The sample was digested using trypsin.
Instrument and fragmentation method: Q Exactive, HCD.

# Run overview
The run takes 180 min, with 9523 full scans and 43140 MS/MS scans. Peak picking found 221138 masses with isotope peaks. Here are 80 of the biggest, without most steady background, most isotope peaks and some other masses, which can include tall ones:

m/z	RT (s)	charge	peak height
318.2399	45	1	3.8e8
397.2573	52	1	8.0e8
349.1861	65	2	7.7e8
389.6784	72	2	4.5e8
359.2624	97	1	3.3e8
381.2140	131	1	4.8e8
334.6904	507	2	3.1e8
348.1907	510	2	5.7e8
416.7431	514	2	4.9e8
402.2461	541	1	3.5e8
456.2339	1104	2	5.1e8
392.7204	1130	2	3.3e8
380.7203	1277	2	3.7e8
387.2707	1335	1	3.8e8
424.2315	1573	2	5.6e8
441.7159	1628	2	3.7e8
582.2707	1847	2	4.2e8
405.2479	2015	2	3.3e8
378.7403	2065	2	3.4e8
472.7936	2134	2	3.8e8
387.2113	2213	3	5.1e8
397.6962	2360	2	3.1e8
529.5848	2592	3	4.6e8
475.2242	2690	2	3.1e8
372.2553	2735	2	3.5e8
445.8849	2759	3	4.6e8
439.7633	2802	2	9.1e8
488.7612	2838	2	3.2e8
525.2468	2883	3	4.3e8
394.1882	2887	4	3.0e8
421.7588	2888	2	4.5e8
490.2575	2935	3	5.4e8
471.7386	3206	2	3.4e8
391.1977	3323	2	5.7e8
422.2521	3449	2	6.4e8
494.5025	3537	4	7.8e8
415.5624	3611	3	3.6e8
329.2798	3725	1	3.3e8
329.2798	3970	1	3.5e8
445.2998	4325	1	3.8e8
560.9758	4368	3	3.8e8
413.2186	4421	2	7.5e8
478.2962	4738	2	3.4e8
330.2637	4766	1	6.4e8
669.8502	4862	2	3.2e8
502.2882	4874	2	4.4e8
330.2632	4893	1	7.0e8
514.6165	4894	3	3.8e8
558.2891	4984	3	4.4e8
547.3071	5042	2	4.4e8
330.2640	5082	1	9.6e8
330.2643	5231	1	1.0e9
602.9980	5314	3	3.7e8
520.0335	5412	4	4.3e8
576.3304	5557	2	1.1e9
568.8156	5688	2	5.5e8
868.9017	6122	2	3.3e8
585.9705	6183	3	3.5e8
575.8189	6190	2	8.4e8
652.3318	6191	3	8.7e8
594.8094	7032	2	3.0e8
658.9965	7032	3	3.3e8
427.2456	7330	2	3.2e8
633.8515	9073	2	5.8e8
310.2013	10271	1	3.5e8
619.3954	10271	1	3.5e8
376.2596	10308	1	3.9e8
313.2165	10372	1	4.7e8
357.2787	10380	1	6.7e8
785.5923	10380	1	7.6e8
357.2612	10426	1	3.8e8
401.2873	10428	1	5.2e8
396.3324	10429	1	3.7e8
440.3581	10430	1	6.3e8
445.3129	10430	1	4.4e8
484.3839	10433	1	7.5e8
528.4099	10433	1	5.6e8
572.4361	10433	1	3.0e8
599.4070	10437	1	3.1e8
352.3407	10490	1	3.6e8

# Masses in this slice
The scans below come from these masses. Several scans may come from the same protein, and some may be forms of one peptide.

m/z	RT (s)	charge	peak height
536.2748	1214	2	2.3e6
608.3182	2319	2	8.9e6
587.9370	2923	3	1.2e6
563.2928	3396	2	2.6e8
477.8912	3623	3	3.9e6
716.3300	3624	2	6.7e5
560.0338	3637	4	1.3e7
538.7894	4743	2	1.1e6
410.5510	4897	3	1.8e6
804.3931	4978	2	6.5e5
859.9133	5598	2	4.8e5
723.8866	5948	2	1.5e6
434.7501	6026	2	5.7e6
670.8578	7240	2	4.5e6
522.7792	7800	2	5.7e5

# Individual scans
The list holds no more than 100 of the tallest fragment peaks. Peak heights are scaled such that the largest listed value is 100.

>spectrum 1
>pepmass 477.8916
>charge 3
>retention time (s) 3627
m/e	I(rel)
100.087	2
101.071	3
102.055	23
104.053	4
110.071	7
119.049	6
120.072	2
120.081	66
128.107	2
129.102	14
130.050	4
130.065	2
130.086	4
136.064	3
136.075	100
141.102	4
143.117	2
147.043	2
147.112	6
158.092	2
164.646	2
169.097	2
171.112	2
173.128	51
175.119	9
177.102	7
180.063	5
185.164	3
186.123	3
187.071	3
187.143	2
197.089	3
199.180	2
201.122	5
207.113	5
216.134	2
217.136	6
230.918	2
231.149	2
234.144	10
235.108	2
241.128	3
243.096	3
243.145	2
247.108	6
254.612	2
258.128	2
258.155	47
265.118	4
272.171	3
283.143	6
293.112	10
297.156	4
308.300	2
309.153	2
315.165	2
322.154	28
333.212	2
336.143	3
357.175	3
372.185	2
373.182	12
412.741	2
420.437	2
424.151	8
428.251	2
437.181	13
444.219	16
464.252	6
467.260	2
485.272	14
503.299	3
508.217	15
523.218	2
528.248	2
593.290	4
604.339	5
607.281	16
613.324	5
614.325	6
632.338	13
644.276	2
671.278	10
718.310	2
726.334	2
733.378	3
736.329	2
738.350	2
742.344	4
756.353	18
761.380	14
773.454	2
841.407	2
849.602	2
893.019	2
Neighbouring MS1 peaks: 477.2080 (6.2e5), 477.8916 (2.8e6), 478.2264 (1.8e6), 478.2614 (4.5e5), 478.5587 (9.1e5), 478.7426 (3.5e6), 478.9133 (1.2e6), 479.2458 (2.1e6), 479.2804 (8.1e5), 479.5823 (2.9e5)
Ion assignments: imm E at 102.055; imm M at 104.053; imm F at 120.081; imm Y at 136.075; internal-LG-28 at 143.117; y1-17 at 158.092; b2-17 at 169.097; internal-LG at 171.112; y1 at 175.119; b2 at 186.123; internal-GE at 187.071; internal-YA-28 at 207.113; internal-YA at 235.108; y4^2 at 254.612; y2-64 at 258.155; internal-EY-28 at 265.118; internal-EY at 293.112; b3-18 at 297.156; b3 at 315.165; y2 at 322.154; y5^2 at 336.143; internal-GELG at 357.175; b7-18^2 at 372.185; y3-64 at 373.182; b4 at 428.251; y3 at 437.181; y4-64 at 444.219; b5-18 at 467.260; b5 at 485.272; y4 at 508.217; a6 at 604.339; y5-64 at 607.281; b6-18 at 614.325; b6 at 632.338; y5 at 671.278; b7 at 761.380
Possible identities:
* KGELGFEYADM(ox)R (prob. 99%)

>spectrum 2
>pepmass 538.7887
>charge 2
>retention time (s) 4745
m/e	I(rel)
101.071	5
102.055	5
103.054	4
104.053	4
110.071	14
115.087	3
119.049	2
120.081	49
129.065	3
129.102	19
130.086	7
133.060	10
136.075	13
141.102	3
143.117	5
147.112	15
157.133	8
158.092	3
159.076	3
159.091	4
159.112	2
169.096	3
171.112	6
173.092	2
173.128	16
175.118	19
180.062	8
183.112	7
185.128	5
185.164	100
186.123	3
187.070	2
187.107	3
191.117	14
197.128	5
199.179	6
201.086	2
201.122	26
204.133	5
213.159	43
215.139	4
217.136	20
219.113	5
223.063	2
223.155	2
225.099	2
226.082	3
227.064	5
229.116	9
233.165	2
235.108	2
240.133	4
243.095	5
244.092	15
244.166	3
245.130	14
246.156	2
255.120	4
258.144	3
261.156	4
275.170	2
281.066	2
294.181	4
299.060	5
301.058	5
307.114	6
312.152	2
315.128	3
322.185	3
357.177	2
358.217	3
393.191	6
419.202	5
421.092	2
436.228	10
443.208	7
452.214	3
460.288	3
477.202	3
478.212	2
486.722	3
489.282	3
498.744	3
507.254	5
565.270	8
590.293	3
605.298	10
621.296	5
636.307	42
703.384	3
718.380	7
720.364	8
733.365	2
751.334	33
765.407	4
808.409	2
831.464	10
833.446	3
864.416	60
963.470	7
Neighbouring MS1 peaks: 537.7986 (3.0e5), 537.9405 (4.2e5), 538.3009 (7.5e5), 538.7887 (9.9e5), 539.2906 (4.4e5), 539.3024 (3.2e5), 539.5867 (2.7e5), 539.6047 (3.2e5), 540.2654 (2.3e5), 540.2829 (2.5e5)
Ion assignments: imm E at 102.055; imm F at 120.081; y1-17 at 158.092; internal-DA-28 at 159.076; internal-AE-28 at 173.092; y1 at 175.118; a2 at 185.164; internal-DA at 187.070; internal-AE at 201.086; internal-LD-28 at 201.122; b2 at 213.159; internal-EN-18 at 226.082; internal-LD at 229.116; internal-EN at 244.092; internal-AEN at 315.128; y2 at 322.185; y3-17 at 419.202; y3 at 436.228; y4 at 565.270; y5 at 636.307; y6 at 751.334; y7 at 864.416
Possible identities:
* IVLDAENFR (prob. 98%)

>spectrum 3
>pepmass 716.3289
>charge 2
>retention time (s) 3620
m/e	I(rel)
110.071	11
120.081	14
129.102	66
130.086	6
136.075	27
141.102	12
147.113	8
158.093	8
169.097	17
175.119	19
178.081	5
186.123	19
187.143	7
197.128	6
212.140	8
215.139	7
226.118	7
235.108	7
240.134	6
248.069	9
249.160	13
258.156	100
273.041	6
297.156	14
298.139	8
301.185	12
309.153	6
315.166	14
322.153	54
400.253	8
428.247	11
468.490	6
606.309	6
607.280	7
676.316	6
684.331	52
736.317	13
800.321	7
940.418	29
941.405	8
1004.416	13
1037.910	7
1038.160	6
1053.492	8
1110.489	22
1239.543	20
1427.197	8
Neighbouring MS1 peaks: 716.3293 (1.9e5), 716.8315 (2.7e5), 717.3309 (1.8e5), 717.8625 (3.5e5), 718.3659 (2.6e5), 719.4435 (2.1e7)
Same neutral mass as scan 1, in a different charge state and at about the same time. The peaks in common include scan 1's b2, b3, b4, y1 and y2.
Ion assignments: imm F at 120.081; imm Y at 136.075; y1-17 at 158.093; b2-17 at 169.097; y1 at 175.119; b2 at 186.123; y2-64 at 258.156; b3-18 at 297.156; b3-17 at 298.139; b3 at 315.166; y2 at 322.153; a4 at 400.253; b4 at 428.247; y5-64 at 607.280; precursor-64^2 at 684.331; y6 at 800.321; y8-64 at 940.418; y8 at 1004.416; y9-64 at 1053.492
Possible identities:
* KGELGFEYADM(ox)R (prob. 99%)

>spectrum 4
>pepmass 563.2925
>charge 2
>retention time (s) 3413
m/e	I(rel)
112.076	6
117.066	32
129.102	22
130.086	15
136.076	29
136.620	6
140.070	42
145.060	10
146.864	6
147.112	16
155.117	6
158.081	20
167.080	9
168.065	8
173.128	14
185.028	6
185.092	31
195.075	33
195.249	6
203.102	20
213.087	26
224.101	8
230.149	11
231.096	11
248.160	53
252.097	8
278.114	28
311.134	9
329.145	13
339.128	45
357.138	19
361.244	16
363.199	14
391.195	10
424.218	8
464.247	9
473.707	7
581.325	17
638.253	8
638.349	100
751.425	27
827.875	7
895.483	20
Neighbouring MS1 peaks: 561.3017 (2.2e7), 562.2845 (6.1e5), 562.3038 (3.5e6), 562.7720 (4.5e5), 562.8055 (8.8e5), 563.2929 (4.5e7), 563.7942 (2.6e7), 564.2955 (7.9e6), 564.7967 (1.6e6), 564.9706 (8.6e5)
Ion assignments: internal-GS-28 at 117.066; y1-18 at 129.102; y1-17 at 130.086; imm Y at 136.076; internal-GS at 145.060; y1 at 147.112; a2 at 203.102; b2-18 at 213.087; y2-18 at 230.149; b2 at 231.096; y2 at 248.160; internal-GGY at 278.114; b4-18 at 357.138; y3 at 361.244; internal-LGGY at 391.195; y5 at 581.325; y6 at 638.349; y7 at 751.425; y9 at 895.483
Possible identities:
* ETGSLGGYITK (prob. 99%)

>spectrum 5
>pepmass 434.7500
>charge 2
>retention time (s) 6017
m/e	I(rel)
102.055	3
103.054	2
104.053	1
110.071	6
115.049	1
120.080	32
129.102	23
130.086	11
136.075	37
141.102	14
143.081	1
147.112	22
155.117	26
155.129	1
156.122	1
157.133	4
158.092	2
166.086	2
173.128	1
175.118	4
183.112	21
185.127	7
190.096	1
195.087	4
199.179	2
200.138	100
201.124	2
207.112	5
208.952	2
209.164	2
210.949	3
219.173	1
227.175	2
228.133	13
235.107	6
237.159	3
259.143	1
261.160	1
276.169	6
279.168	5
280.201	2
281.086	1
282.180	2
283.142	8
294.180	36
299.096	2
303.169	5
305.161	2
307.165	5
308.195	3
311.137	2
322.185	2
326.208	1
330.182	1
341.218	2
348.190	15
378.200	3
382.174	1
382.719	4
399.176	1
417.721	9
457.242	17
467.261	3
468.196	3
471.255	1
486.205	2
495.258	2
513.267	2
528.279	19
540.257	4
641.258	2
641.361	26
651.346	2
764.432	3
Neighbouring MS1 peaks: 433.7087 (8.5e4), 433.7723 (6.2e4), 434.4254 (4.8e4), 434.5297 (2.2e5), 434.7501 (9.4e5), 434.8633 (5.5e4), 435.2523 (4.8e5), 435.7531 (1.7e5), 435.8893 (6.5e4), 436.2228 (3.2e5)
Ion assignments: imm F at 120.080; y1-18 at 129.102; y1-17 at 130.086; imm Y at 136.075; y1 at 147.112; internal-LA-28 at 157.133; internal-LA at 185.127; internal-IL-28 at 199.179; a2 at 200.138; internal-AY-28 at 207.112; internal-IL at 227.175; b2 at 228.133; internal-AY at 235.107; y2-18 at 276.169; internal-YF-28 at 283.142; y2 at 294.180; internal-YF at 311.137; b3 at 341.218; internal-LAY at 348.190; internal-AYF at 382.174; y3 at 457.242; internal-LAYF at 495.258; y4 at 528.279; y5 at 641.361
Possible identities:
* NILAYFK (prob. 95%)

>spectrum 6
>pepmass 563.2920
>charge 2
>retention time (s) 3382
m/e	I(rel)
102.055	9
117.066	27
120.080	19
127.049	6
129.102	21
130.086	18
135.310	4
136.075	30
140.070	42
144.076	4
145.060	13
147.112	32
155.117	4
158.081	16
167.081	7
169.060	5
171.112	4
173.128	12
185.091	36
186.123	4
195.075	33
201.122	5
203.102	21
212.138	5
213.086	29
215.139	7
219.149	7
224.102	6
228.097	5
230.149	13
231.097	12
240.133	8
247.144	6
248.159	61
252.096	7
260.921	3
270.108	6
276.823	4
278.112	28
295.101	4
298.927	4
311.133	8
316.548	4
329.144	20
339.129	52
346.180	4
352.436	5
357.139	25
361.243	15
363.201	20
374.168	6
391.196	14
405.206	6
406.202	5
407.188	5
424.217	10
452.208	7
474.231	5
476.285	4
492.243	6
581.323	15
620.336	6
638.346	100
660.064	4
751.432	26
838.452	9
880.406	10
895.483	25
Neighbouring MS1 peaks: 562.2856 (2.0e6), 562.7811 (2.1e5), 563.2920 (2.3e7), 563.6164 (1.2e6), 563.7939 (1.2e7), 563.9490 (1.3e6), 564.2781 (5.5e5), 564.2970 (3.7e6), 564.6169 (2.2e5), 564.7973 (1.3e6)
The same precursor as scan 4. Recurring here: scan 4's b2, y1, y2, y3, y5, y6, y7 and y9.
Ion assignments: a1 at 102.055; internal-GS-28 at 117.066; internal-GS-18 at 127.049; y1-18 at 129.102; y1-17 at 130.086; imm Y at 136.075; internal-GS at 145.060; y1 at 147.112; internal-LG at 171.112; internal-SL-28 at 173.128; internal-SL at 201.122; a2 at 203.102; b2-18 at 213.086; internal-IT at 215.139; y2-18 at 230.149; b2 at 231.097; y2 at 248.159; b3-18 at 270.108; internal-GGY at 278.112; b4-18 at 357.139; y3 at 361.243; internal-LGGY at 391.196; y5 at 581.323; y6-18 at 620.336; y6 at 638.346; y7 at 751.432; y8 at 838.452; y9 at 895.483
Possible identities:
* ETGSLGGYITK (prob. 99%)

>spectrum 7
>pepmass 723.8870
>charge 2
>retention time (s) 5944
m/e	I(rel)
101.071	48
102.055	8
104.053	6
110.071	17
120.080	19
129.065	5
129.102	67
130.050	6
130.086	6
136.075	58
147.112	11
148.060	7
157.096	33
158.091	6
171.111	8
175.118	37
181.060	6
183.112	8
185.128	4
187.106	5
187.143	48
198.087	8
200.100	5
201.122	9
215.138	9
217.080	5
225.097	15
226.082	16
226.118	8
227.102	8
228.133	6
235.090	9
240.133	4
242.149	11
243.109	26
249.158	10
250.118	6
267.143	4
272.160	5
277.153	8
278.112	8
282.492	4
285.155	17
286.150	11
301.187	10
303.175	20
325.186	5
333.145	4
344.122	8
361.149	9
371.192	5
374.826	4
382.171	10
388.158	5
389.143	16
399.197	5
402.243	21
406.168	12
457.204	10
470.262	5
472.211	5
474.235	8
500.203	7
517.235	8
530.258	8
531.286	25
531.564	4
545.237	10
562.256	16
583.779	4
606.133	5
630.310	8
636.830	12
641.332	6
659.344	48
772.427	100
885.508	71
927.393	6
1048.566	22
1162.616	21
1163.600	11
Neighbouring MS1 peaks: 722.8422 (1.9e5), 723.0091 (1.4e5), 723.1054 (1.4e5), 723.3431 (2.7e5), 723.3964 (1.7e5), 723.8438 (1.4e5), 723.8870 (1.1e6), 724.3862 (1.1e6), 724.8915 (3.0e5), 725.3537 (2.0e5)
Ion assignments: imm Q at 101.071; imm E at 102.055; a2 at 129.102; imm Y at 136.075; b2 at 157.096; y1-17 at 158.091; y1 at 175.118; internal-VQ at 228.133; internal-LQ at 242.149; internal-QN at 243.109; internal-YI-28 at 249.158; internal-NY-28 at 250.118; b3-18 at 267.143; internal-YI at 277.153; internal-NY at 278.112; b3 at 285.155; y2-17 at 286.150; y2 at 303.175; internal-LQE at 371.192; b4-17 at 382.171; b4 at 399.197; y3 at 402.243; internal-QNY at 406.168; internal-LQEV at 470.262; y4 at 531.286; b5-17 at 545.237; b5 at 562.256; y10-18^2 at 636.830; y5-18 at 641.332; y5 at 659.344; y6 at 772.427; y7 at 885.508; y8 at 1048.566; y9 at 1162.616
Possible identities:
* GVQNYILQEVQR (prob. 99%)

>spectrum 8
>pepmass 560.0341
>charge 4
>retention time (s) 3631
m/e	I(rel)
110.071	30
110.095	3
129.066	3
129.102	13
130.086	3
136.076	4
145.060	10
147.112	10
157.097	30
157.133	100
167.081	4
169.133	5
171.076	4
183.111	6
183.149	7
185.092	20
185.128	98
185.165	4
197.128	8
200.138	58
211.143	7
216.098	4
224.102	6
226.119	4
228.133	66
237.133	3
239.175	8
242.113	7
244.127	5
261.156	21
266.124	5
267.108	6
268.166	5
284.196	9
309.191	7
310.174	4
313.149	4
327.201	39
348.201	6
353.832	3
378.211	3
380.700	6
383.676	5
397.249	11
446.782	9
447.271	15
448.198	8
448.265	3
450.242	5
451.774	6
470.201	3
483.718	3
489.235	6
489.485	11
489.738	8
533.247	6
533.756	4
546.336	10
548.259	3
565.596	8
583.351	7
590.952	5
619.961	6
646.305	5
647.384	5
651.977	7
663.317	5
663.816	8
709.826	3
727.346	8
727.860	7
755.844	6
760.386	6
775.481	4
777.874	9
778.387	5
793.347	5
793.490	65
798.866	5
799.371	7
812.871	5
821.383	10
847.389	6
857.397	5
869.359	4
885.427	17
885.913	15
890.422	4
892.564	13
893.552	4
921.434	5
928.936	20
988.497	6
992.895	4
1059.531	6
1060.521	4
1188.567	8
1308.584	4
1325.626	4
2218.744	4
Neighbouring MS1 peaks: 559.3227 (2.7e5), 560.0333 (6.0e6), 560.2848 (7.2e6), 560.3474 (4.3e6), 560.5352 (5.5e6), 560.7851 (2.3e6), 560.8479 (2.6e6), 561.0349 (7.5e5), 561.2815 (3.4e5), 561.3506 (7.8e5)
Ion assignments: imm H at 110.071; y1-18 at 129.102; y1-17 at 130.086; y1 at 147.112; a2 at 157.133; b2 at 185.128; internal-SGA at 216.098; internal-PSG-18 at 224.102; internal-PSG at 242.113; y2-18 at 244.127; internal-GAH at 266.124; b3 at 284.196; internal-PSGA at 313.149; y6^2 at 380.700; y19^4 at 489.235; y19^4 M+1 at 489.485; y19^4 M+2 at 489.738; y19^3 at 651.977; y11^2 at 663.317; y11^2 M+1 at 663.816; y13^2 at 727.346; y6 at 760.386; y14^2 at 777.874; y15-17^2 at 812.871; y15^2 at 821.383; y17^2 at 885.427; y18^2 at 928.936; y8 at 988.497; y9 at 1059.531; y10 at 1188.567; y11-17 at 1308.584; y11 at 1325.626
Possible identities:
* AIVPSGASTGAHEAVELRD(cam)GDK (prob. 55%)
* AIVPSGASTGAHEAVELRDGD(cam)K (prob. 15%)
* anything else (prob. 30%)
Too few site-determining ions to place the modification firmly.

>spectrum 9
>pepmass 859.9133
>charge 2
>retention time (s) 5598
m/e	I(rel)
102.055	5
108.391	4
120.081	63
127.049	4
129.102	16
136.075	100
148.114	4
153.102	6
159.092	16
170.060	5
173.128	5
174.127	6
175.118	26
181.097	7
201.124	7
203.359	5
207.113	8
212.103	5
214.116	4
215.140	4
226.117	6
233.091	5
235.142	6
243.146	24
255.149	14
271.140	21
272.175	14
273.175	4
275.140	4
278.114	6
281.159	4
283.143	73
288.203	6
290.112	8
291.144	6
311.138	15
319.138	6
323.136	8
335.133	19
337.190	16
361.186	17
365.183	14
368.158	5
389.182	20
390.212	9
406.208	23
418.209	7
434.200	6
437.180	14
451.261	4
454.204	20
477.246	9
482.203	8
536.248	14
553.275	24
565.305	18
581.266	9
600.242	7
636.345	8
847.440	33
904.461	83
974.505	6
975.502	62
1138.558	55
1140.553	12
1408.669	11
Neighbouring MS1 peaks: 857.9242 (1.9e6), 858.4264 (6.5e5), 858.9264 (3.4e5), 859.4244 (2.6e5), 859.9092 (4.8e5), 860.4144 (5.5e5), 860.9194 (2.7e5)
Ion assignments: imm F at 120.081; imm Y at 136.075; y1 at 175.118; internal-PN at 212.103; internal-GGV at 214.116; internal-AGP at 226.117; internal-GGGV at 271.140; internal-YGG at 278.114; a2 at 283.143; y2 at 288.203; b2 at 311.138; internal-YGGG at 335.133; b3 at 368.158; internal-YAGP at 389.182; y3 at 451.261; a5 at 454.204; b5 at 482.203; a6 at 553.275; y5 at 565.305; b6 at 581.266; y6 at 636.345; y8 at 847.440; y9 at 904.461; y10 at 975.502; y11 at 1138.558
Possible identities:
* FYGGGVYAGPNAGGYLR (prob. 99%)

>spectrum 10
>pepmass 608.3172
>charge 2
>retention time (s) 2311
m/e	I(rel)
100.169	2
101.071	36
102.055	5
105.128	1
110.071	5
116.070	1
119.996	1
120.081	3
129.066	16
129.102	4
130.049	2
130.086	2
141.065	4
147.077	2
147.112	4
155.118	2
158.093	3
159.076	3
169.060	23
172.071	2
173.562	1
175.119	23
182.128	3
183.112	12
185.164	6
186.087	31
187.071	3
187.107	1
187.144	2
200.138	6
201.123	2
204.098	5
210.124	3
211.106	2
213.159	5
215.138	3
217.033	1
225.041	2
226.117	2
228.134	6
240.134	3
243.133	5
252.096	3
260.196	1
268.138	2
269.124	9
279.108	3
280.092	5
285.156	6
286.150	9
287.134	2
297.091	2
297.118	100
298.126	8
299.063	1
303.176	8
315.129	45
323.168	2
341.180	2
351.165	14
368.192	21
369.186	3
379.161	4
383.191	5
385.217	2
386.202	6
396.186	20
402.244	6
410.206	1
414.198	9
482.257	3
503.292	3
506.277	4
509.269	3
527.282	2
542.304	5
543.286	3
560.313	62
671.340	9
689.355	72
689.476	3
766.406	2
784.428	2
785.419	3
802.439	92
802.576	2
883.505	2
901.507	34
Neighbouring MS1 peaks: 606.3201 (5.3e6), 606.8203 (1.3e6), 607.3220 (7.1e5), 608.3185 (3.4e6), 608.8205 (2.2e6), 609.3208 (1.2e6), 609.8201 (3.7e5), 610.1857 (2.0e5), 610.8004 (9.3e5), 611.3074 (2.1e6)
Ion assignments: imm Q at 101.071; a1 at 102.055; y1-17 at 158.093; a2 at 159.076; b2-18 at 169.060; y1 at 175.119; internal-TV-18 at 183.112; internal-VL-28 at 185.164; internal-GQ at 186.087; b2 at 187.071; internal-QV-28 at 200.138; internal-TV at 201.123; internal-VL at 213.159; internal-LE-28 at 215.138; internal-QV at 228.134; internal-LE at 243.133; internal-GQV at 285.156; y2-17 at 286.150; a3 at 287.134; b3-18 at 297.118; y2 at 303.176; b3 at 315.129; y3-17 at 385.217; a4 at 386.202; b4-18 at 396.186; y3 at 402.244; b4 at 414.198; y4 at 503.292; y9-18^2 at 506.277; b5-18 at 509.269; b5 at 527.282; y5-18 at 542.304; y5-17 at 543.286; y5 at 560.313; y6-18 at 671.340; y6 at 689.355; y7-18 at 784.428; y7-17 at 785.419; y7 at 802.439; y8-18 at 883.505; y8 at 901.507
Possible identities:
* EGQVLEGTVQR (prob. 99%)

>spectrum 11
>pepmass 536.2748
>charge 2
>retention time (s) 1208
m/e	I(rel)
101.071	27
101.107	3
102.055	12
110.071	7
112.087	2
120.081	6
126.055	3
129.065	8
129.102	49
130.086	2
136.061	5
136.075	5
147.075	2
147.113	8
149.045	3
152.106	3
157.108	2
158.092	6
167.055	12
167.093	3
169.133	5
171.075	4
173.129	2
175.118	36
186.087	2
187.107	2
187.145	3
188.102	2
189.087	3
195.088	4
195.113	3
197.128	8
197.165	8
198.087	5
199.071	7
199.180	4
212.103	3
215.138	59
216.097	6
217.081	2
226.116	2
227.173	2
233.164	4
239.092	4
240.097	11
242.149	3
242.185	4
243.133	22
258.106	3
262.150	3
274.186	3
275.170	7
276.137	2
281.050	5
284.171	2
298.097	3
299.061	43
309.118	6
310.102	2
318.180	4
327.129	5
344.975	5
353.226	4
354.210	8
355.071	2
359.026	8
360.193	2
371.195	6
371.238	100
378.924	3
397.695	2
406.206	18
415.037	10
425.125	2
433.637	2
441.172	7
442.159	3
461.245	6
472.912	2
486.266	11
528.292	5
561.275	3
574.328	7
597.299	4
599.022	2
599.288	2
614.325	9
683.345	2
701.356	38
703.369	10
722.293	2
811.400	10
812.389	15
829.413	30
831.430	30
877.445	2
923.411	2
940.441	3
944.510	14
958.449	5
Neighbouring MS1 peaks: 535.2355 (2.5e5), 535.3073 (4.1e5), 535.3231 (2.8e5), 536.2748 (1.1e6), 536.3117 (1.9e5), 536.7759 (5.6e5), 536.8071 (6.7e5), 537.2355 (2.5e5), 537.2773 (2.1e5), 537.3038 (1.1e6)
Ion assignments: imm Q at 101.071; imm E at 102.055; imm R-17 at 112.087; y1-18 at 157.108; y1-17 at 158.092; internal-PV-28 at 169.133; y1 at 175.118; internal-QS-28 at 188.102; internal-PV at 197.128; internal-QS-18 at 198.087; a2 at 215.138; internal-QS at 216.097; internal-EQ-18 at 240.097; b2 at 243.133; internal-EQ at 258.106; y2 at 274.186; y3-18 at 353.226; y3-17 at 354.210; b3 at 371.195; y3 at 371.238; y7-18^2 at 406.206; y4 at 486.266; y5-17 at 597.299; y5 at 614.325; y6-18 at 683.345; y6 at 701.356; y7-18 at 811.400; y7-17 at 812.389; y7 at 829.413; y8-18 at 940.441; y8 at 958.449
Possible identities:
* LEQSQDPVR (prob. 99%)

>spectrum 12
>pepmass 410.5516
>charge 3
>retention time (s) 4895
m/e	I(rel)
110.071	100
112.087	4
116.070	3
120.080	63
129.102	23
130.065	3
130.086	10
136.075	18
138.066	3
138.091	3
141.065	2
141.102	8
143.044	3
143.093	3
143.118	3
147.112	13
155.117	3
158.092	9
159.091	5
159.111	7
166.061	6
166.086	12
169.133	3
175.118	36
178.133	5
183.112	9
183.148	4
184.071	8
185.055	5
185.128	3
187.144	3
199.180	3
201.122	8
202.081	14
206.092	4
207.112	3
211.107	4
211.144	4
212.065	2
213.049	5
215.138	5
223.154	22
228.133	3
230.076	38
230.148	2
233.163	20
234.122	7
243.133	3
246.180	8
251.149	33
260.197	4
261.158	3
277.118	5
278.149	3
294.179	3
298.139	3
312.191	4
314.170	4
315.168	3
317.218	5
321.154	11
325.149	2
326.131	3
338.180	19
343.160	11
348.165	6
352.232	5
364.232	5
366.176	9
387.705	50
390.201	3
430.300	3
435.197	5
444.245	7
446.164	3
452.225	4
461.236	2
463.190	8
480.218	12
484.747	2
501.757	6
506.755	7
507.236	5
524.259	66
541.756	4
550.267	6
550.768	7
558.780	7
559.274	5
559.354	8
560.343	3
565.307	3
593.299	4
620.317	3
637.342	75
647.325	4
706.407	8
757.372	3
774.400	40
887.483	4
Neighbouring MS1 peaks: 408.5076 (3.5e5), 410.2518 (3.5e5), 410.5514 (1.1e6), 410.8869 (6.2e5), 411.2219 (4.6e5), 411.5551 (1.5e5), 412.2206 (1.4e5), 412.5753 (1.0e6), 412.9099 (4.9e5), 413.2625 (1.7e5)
Ion assignments: imm H at 110.071; imm R-17 at 112.087; imm Y at 136.075; y1-17 at 158.092; imm W at 159.091; y1 at 175.118; internal-ND-28 at 202.081; b2-17 at 211.107; internal-LH-28 at 223.154; b2 at 228.133; internal-ND at 230.076; internal-LH at 251.149; a3 at 315.168; y2-17 at 321.154; b3-18 at 325.149; b3-17 at 326.131; y2 at 338.180; b3 at 343.160; internal-LHI at 364.232; internal-DLH at 366.176; y5^2 at 387.705; y6^2 at 444.245; internal-NDLH at 480.218; y7^2 at 501.757; y3-17 at 507.236; y3 at 524.259; y8-17^2 at 550.267; y8-17^2 M+1 at 550.768; y8^2 at 558.780; a5 at 565.307; b5 at 593.299; y4-17 at 620.317; y4 at 637.342; y5-17 at 757.372; y5 at 774.400; y6 at 887.483
Possible identities:
* INDLHIWYR (prob. 99%)

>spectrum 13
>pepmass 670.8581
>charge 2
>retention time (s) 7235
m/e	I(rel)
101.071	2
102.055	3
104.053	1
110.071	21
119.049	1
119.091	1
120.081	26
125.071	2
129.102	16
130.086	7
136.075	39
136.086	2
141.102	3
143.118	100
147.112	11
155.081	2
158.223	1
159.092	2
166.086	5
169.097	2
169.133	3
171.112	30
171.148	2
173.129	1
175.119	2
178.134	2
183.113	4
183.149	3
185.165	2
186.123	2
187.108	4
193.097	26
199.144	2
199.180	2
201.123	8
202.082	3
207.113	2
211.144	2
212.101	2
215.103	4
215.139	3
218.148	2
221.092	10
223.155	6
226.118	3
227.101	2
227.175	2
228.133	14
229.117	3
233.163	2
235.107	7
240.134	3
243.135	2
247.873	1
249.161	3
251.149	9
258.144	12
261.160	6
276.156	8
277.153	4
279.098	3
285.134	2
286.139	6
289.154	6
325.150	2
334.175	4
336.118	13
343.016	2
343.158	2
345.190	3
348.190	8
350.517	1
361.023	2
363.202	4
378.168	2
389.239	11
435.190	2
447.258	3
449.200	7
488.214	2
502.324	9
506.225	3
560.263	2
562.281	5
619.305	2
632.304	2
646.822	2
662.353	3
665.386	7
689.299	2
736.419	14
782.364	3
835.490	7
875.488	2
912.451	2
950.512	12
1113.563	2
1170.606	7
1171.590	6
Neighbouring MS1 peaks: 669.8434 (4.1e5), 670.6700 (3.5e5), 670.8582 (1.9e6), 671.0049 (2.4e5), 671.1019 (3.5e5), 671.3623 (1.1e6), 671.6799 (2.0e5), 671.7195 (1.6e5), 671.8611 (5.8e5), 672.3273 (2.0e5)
Ion assignments: imm E at 102.055; y1-18 at 129.102; y1-17 at 130.086; imm Y at 136.075; a2 at 143.118; y1 at 147.112; b2 at 171.112; internal-DV-28 at 187.108; internal-GY-28 at 193.097; internal-LI-28 at 199.180; internal-AY-28 at 207.113; internal-DV at 215.103; internal-IE-28 at 215.139; internal-GY at 221.092; internal-LI at 227.175; b3 at 228.133; internal-AY at 235.107; internal-IE at 243.135; internal-YL-28 at 249.161; y2-18 at 258.144; y2 at 276.156; internal-YL at 277.153; internal-YD at 279.098; internal-DVA at 286.139; internal-IGY at 334.175; internal-GYD at 336.118; internal-AYL at 348.190; internal-YDV at 378.168; y3 at 389.239; internal-GYDV at 435.190; internal-VAYL at 447.258; internal-IGYD at 449.200; b5-18 at 488.214; y4 at 502.324; b5 at 506.225; precursor-17^2 at 662.353; y5 at 665.386; y6 at 736.419; y7 at 835.490; y8 at 950.512; y9 at 1113.563; y10 at 1170.606
Possible identities:
* GIGYDVAYLIEK (prob. 99%)

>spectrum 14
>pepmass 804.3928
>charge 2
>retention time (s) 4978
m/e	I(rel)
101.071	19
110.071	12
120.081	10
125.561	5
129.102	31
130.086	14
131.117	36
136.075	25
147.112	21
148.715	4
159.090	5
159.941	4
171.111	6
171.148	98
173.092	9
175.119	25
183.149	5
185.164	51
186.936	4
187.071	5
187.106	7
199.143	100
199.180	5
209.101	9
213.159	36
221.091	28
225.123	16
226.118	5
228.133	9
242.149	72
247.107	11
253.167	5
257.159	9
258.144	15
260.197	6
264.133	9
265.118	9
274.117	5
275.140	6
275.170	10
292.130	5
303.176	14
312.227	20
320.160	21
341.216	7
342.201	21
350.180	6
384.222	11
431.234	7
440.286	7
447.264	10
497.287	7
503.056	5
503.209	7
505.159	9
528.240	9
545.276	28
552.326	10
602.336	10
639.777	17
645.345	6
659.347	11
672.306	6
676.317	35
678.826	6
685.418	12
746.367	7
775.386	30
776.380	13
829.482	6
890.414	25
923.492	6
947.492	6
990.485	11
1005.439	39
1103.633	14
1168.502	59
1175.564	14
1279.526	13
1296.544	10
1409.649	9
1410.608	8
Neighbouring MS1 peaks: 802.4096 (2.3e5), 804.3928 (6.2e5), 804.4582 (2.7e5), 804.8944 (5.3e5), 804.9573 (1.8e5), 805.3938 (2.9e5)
Ion assignments: imm Q at 101.071; imm Y at 136.075; a2 at 171.148; y1 at 175.119; internal-VL-28 at 185.164; b2 at 199.143; internal-VL at 213.159; internal-LQ at 242.149; internal-QY-28 at 264.133; internal-QY at 292.130; y2 at 303.176; b3 at 312.227; internal-VLQ at 341.216; y3 at 431.234; b4 at 440.286; y4 at 545.276; y10-18^2 at 639.777; y5 at 676.317; y6 at 775.386; y7 at 890.414; y8 at 1005.439; y9 at 1168.502; y10-17 at 1279.526; y11 at 1409.649
Possible identities:
* VVLQYDDVMNQQR (prob. 99%)

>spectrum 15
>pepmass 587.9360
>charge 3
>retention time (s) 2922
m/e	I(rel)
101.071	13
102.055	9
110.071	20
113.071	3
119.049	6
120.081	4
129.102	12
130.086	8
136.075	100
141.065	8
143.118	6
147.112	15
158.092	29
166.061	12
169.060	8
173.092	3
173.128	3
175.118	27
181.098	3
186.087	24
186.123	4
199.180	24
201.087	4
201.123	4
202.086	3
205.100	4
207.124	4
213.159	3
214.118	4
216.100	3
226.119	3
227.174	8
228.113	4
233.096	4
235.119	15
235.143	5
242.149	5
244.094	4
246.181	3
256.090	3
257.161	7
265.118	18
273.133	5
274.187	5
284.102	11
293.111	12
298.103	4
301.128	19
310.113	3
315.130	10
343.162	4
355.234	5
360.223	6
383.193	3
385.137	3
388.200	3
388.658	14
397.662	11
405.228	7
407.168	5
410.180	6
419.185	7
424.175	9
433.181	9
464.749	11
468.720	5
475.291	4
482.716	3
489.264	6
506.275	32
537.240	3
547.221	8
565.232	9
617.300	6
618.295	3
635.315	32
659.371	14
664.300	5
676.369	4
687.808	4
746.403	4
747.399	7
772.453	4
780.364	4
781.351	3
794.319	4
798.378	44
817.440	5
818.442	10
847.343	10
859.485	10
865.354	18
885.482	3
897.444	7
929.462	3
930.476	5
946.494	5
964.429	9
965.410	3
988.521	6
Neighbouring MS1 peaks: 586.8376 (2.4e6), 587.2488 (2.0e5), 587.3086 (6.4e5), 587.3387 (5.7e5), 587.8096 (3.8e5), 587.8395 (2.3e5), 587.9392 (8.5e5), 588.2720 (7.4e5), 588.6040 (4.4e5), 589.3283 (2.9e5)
Ion assignments: imm E at 102.055; imm H at 110.071; imm Y at 136.075; y1-17 at 158.092; y1 at 175.118; internal-TM-28 at 205.100; internal-HP-28 at 207.124; internal-TM at 233.096; internal-HP at 235.119; y2-17 at 257.161; internal-YE-28 at 265.118; a2 at 273.133; y2 at 274.187; internal-YE at 293.111; b2 at 301.128; internal-HGD at 310.113; y3-17 at 388.200; b7-18^2 at 388.658; b7^2 at 397.662; y3 at 405.228; internal-PHGD at 407.168; b8-18^2 at 424.175; b8^2 at 433.181; b9^2 at 482.716; y4 at 506.275; internal-PHGDSA at 565.232; y5-18 at 617.300; y5-17 at 618.295; y5 at 635.315; y6-18 at 780.364; y6-17 at 781.351; b7 at 794.319; y6 at 798.378; b8-18 at 847.343; b8 at 865.354; y7 at 897.444; b9 at 964.429
Possible identities:
* YHPHGDSAVYETMVR (prob. 99%)

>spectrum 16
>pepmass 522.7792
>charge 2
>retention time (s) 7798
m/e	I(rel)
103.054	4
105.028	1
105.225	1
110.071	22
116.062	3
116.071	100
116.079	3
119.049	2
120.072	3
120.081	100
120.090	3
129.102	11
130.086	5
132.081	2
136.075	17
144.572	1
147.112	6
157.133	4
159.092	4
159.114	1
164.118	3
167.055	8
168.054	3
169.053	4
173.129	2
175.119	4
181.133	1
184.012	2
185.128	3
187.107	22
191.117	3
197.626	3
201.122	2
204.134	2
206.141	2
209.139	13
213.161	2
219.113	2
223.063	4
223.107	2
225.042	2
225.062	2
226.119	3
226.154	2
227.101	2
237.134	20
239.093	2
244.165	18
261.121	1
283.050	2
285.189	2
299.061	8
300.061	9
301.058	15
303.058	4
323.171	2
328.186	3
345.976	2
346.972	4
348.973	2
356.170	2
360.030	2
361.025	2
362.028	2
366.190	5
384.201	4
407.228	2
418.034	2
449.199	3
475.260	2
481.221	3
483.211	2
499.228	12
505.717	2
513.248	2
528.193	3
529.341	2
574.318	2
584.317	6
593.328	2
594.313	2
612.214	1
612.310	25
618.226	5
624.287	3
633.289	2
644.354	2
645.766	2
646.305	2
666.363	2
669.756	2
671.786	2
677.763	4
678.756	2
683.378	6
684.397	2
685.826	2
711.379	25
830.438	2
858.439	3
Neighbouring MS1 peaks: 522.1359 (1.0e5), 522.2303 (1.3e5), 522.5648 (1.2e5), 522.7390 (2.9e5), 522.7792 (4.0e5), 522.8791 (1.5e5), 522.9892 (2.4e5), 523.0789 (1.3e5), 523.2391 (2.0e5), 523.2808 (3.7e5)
Ion assignments: imm H at 110.071; y1 at 116.071; imm F at 120.081; y2 at 187.107; internal-FA-28 at 191.117; a2 at 209.139; internal-LV at 213.161; internal-FA at 219.113; b2 at 237.134; internal-DLV at 328.186; b3-18 at 366.190; b3 at 384.201; b4-18 at 481.221; b4 at 499.228; a5 at 584.317; b5 at 612.310; b6 at 711.379; b7 at 858.439
Possible identities:
* HVFDLVFAP (prob. 99%)

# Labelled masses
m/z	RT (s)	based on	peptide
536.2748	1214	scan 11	LEQSQDPVR
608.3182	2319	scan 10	EGQVLEGTVQR
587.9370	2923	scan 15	YHPHGDSAVYETMVR
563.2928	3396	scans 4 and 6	ETGSLGGYITK
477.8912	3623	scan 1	KGELGFEYADM(ox)R
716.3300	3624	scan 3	KGELGFEYADM(ox)R
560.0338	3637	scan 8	AIVPSGASTGAHEAVELRD(cam)GDK (uncertain)
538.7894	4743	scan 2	IVLDAENFR
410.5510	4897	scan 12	INDLHIWYR
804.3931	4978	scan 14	VVLQYDDVMNQQR
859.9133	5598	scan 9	FYGGGVYAGPNAGGYLR
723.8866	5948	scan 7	GVQNYILQEVQR
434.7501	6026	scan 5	NILAYFK
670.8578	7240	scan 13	GIGYDVAYLIEK
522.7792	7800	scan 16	HVFDLVFAP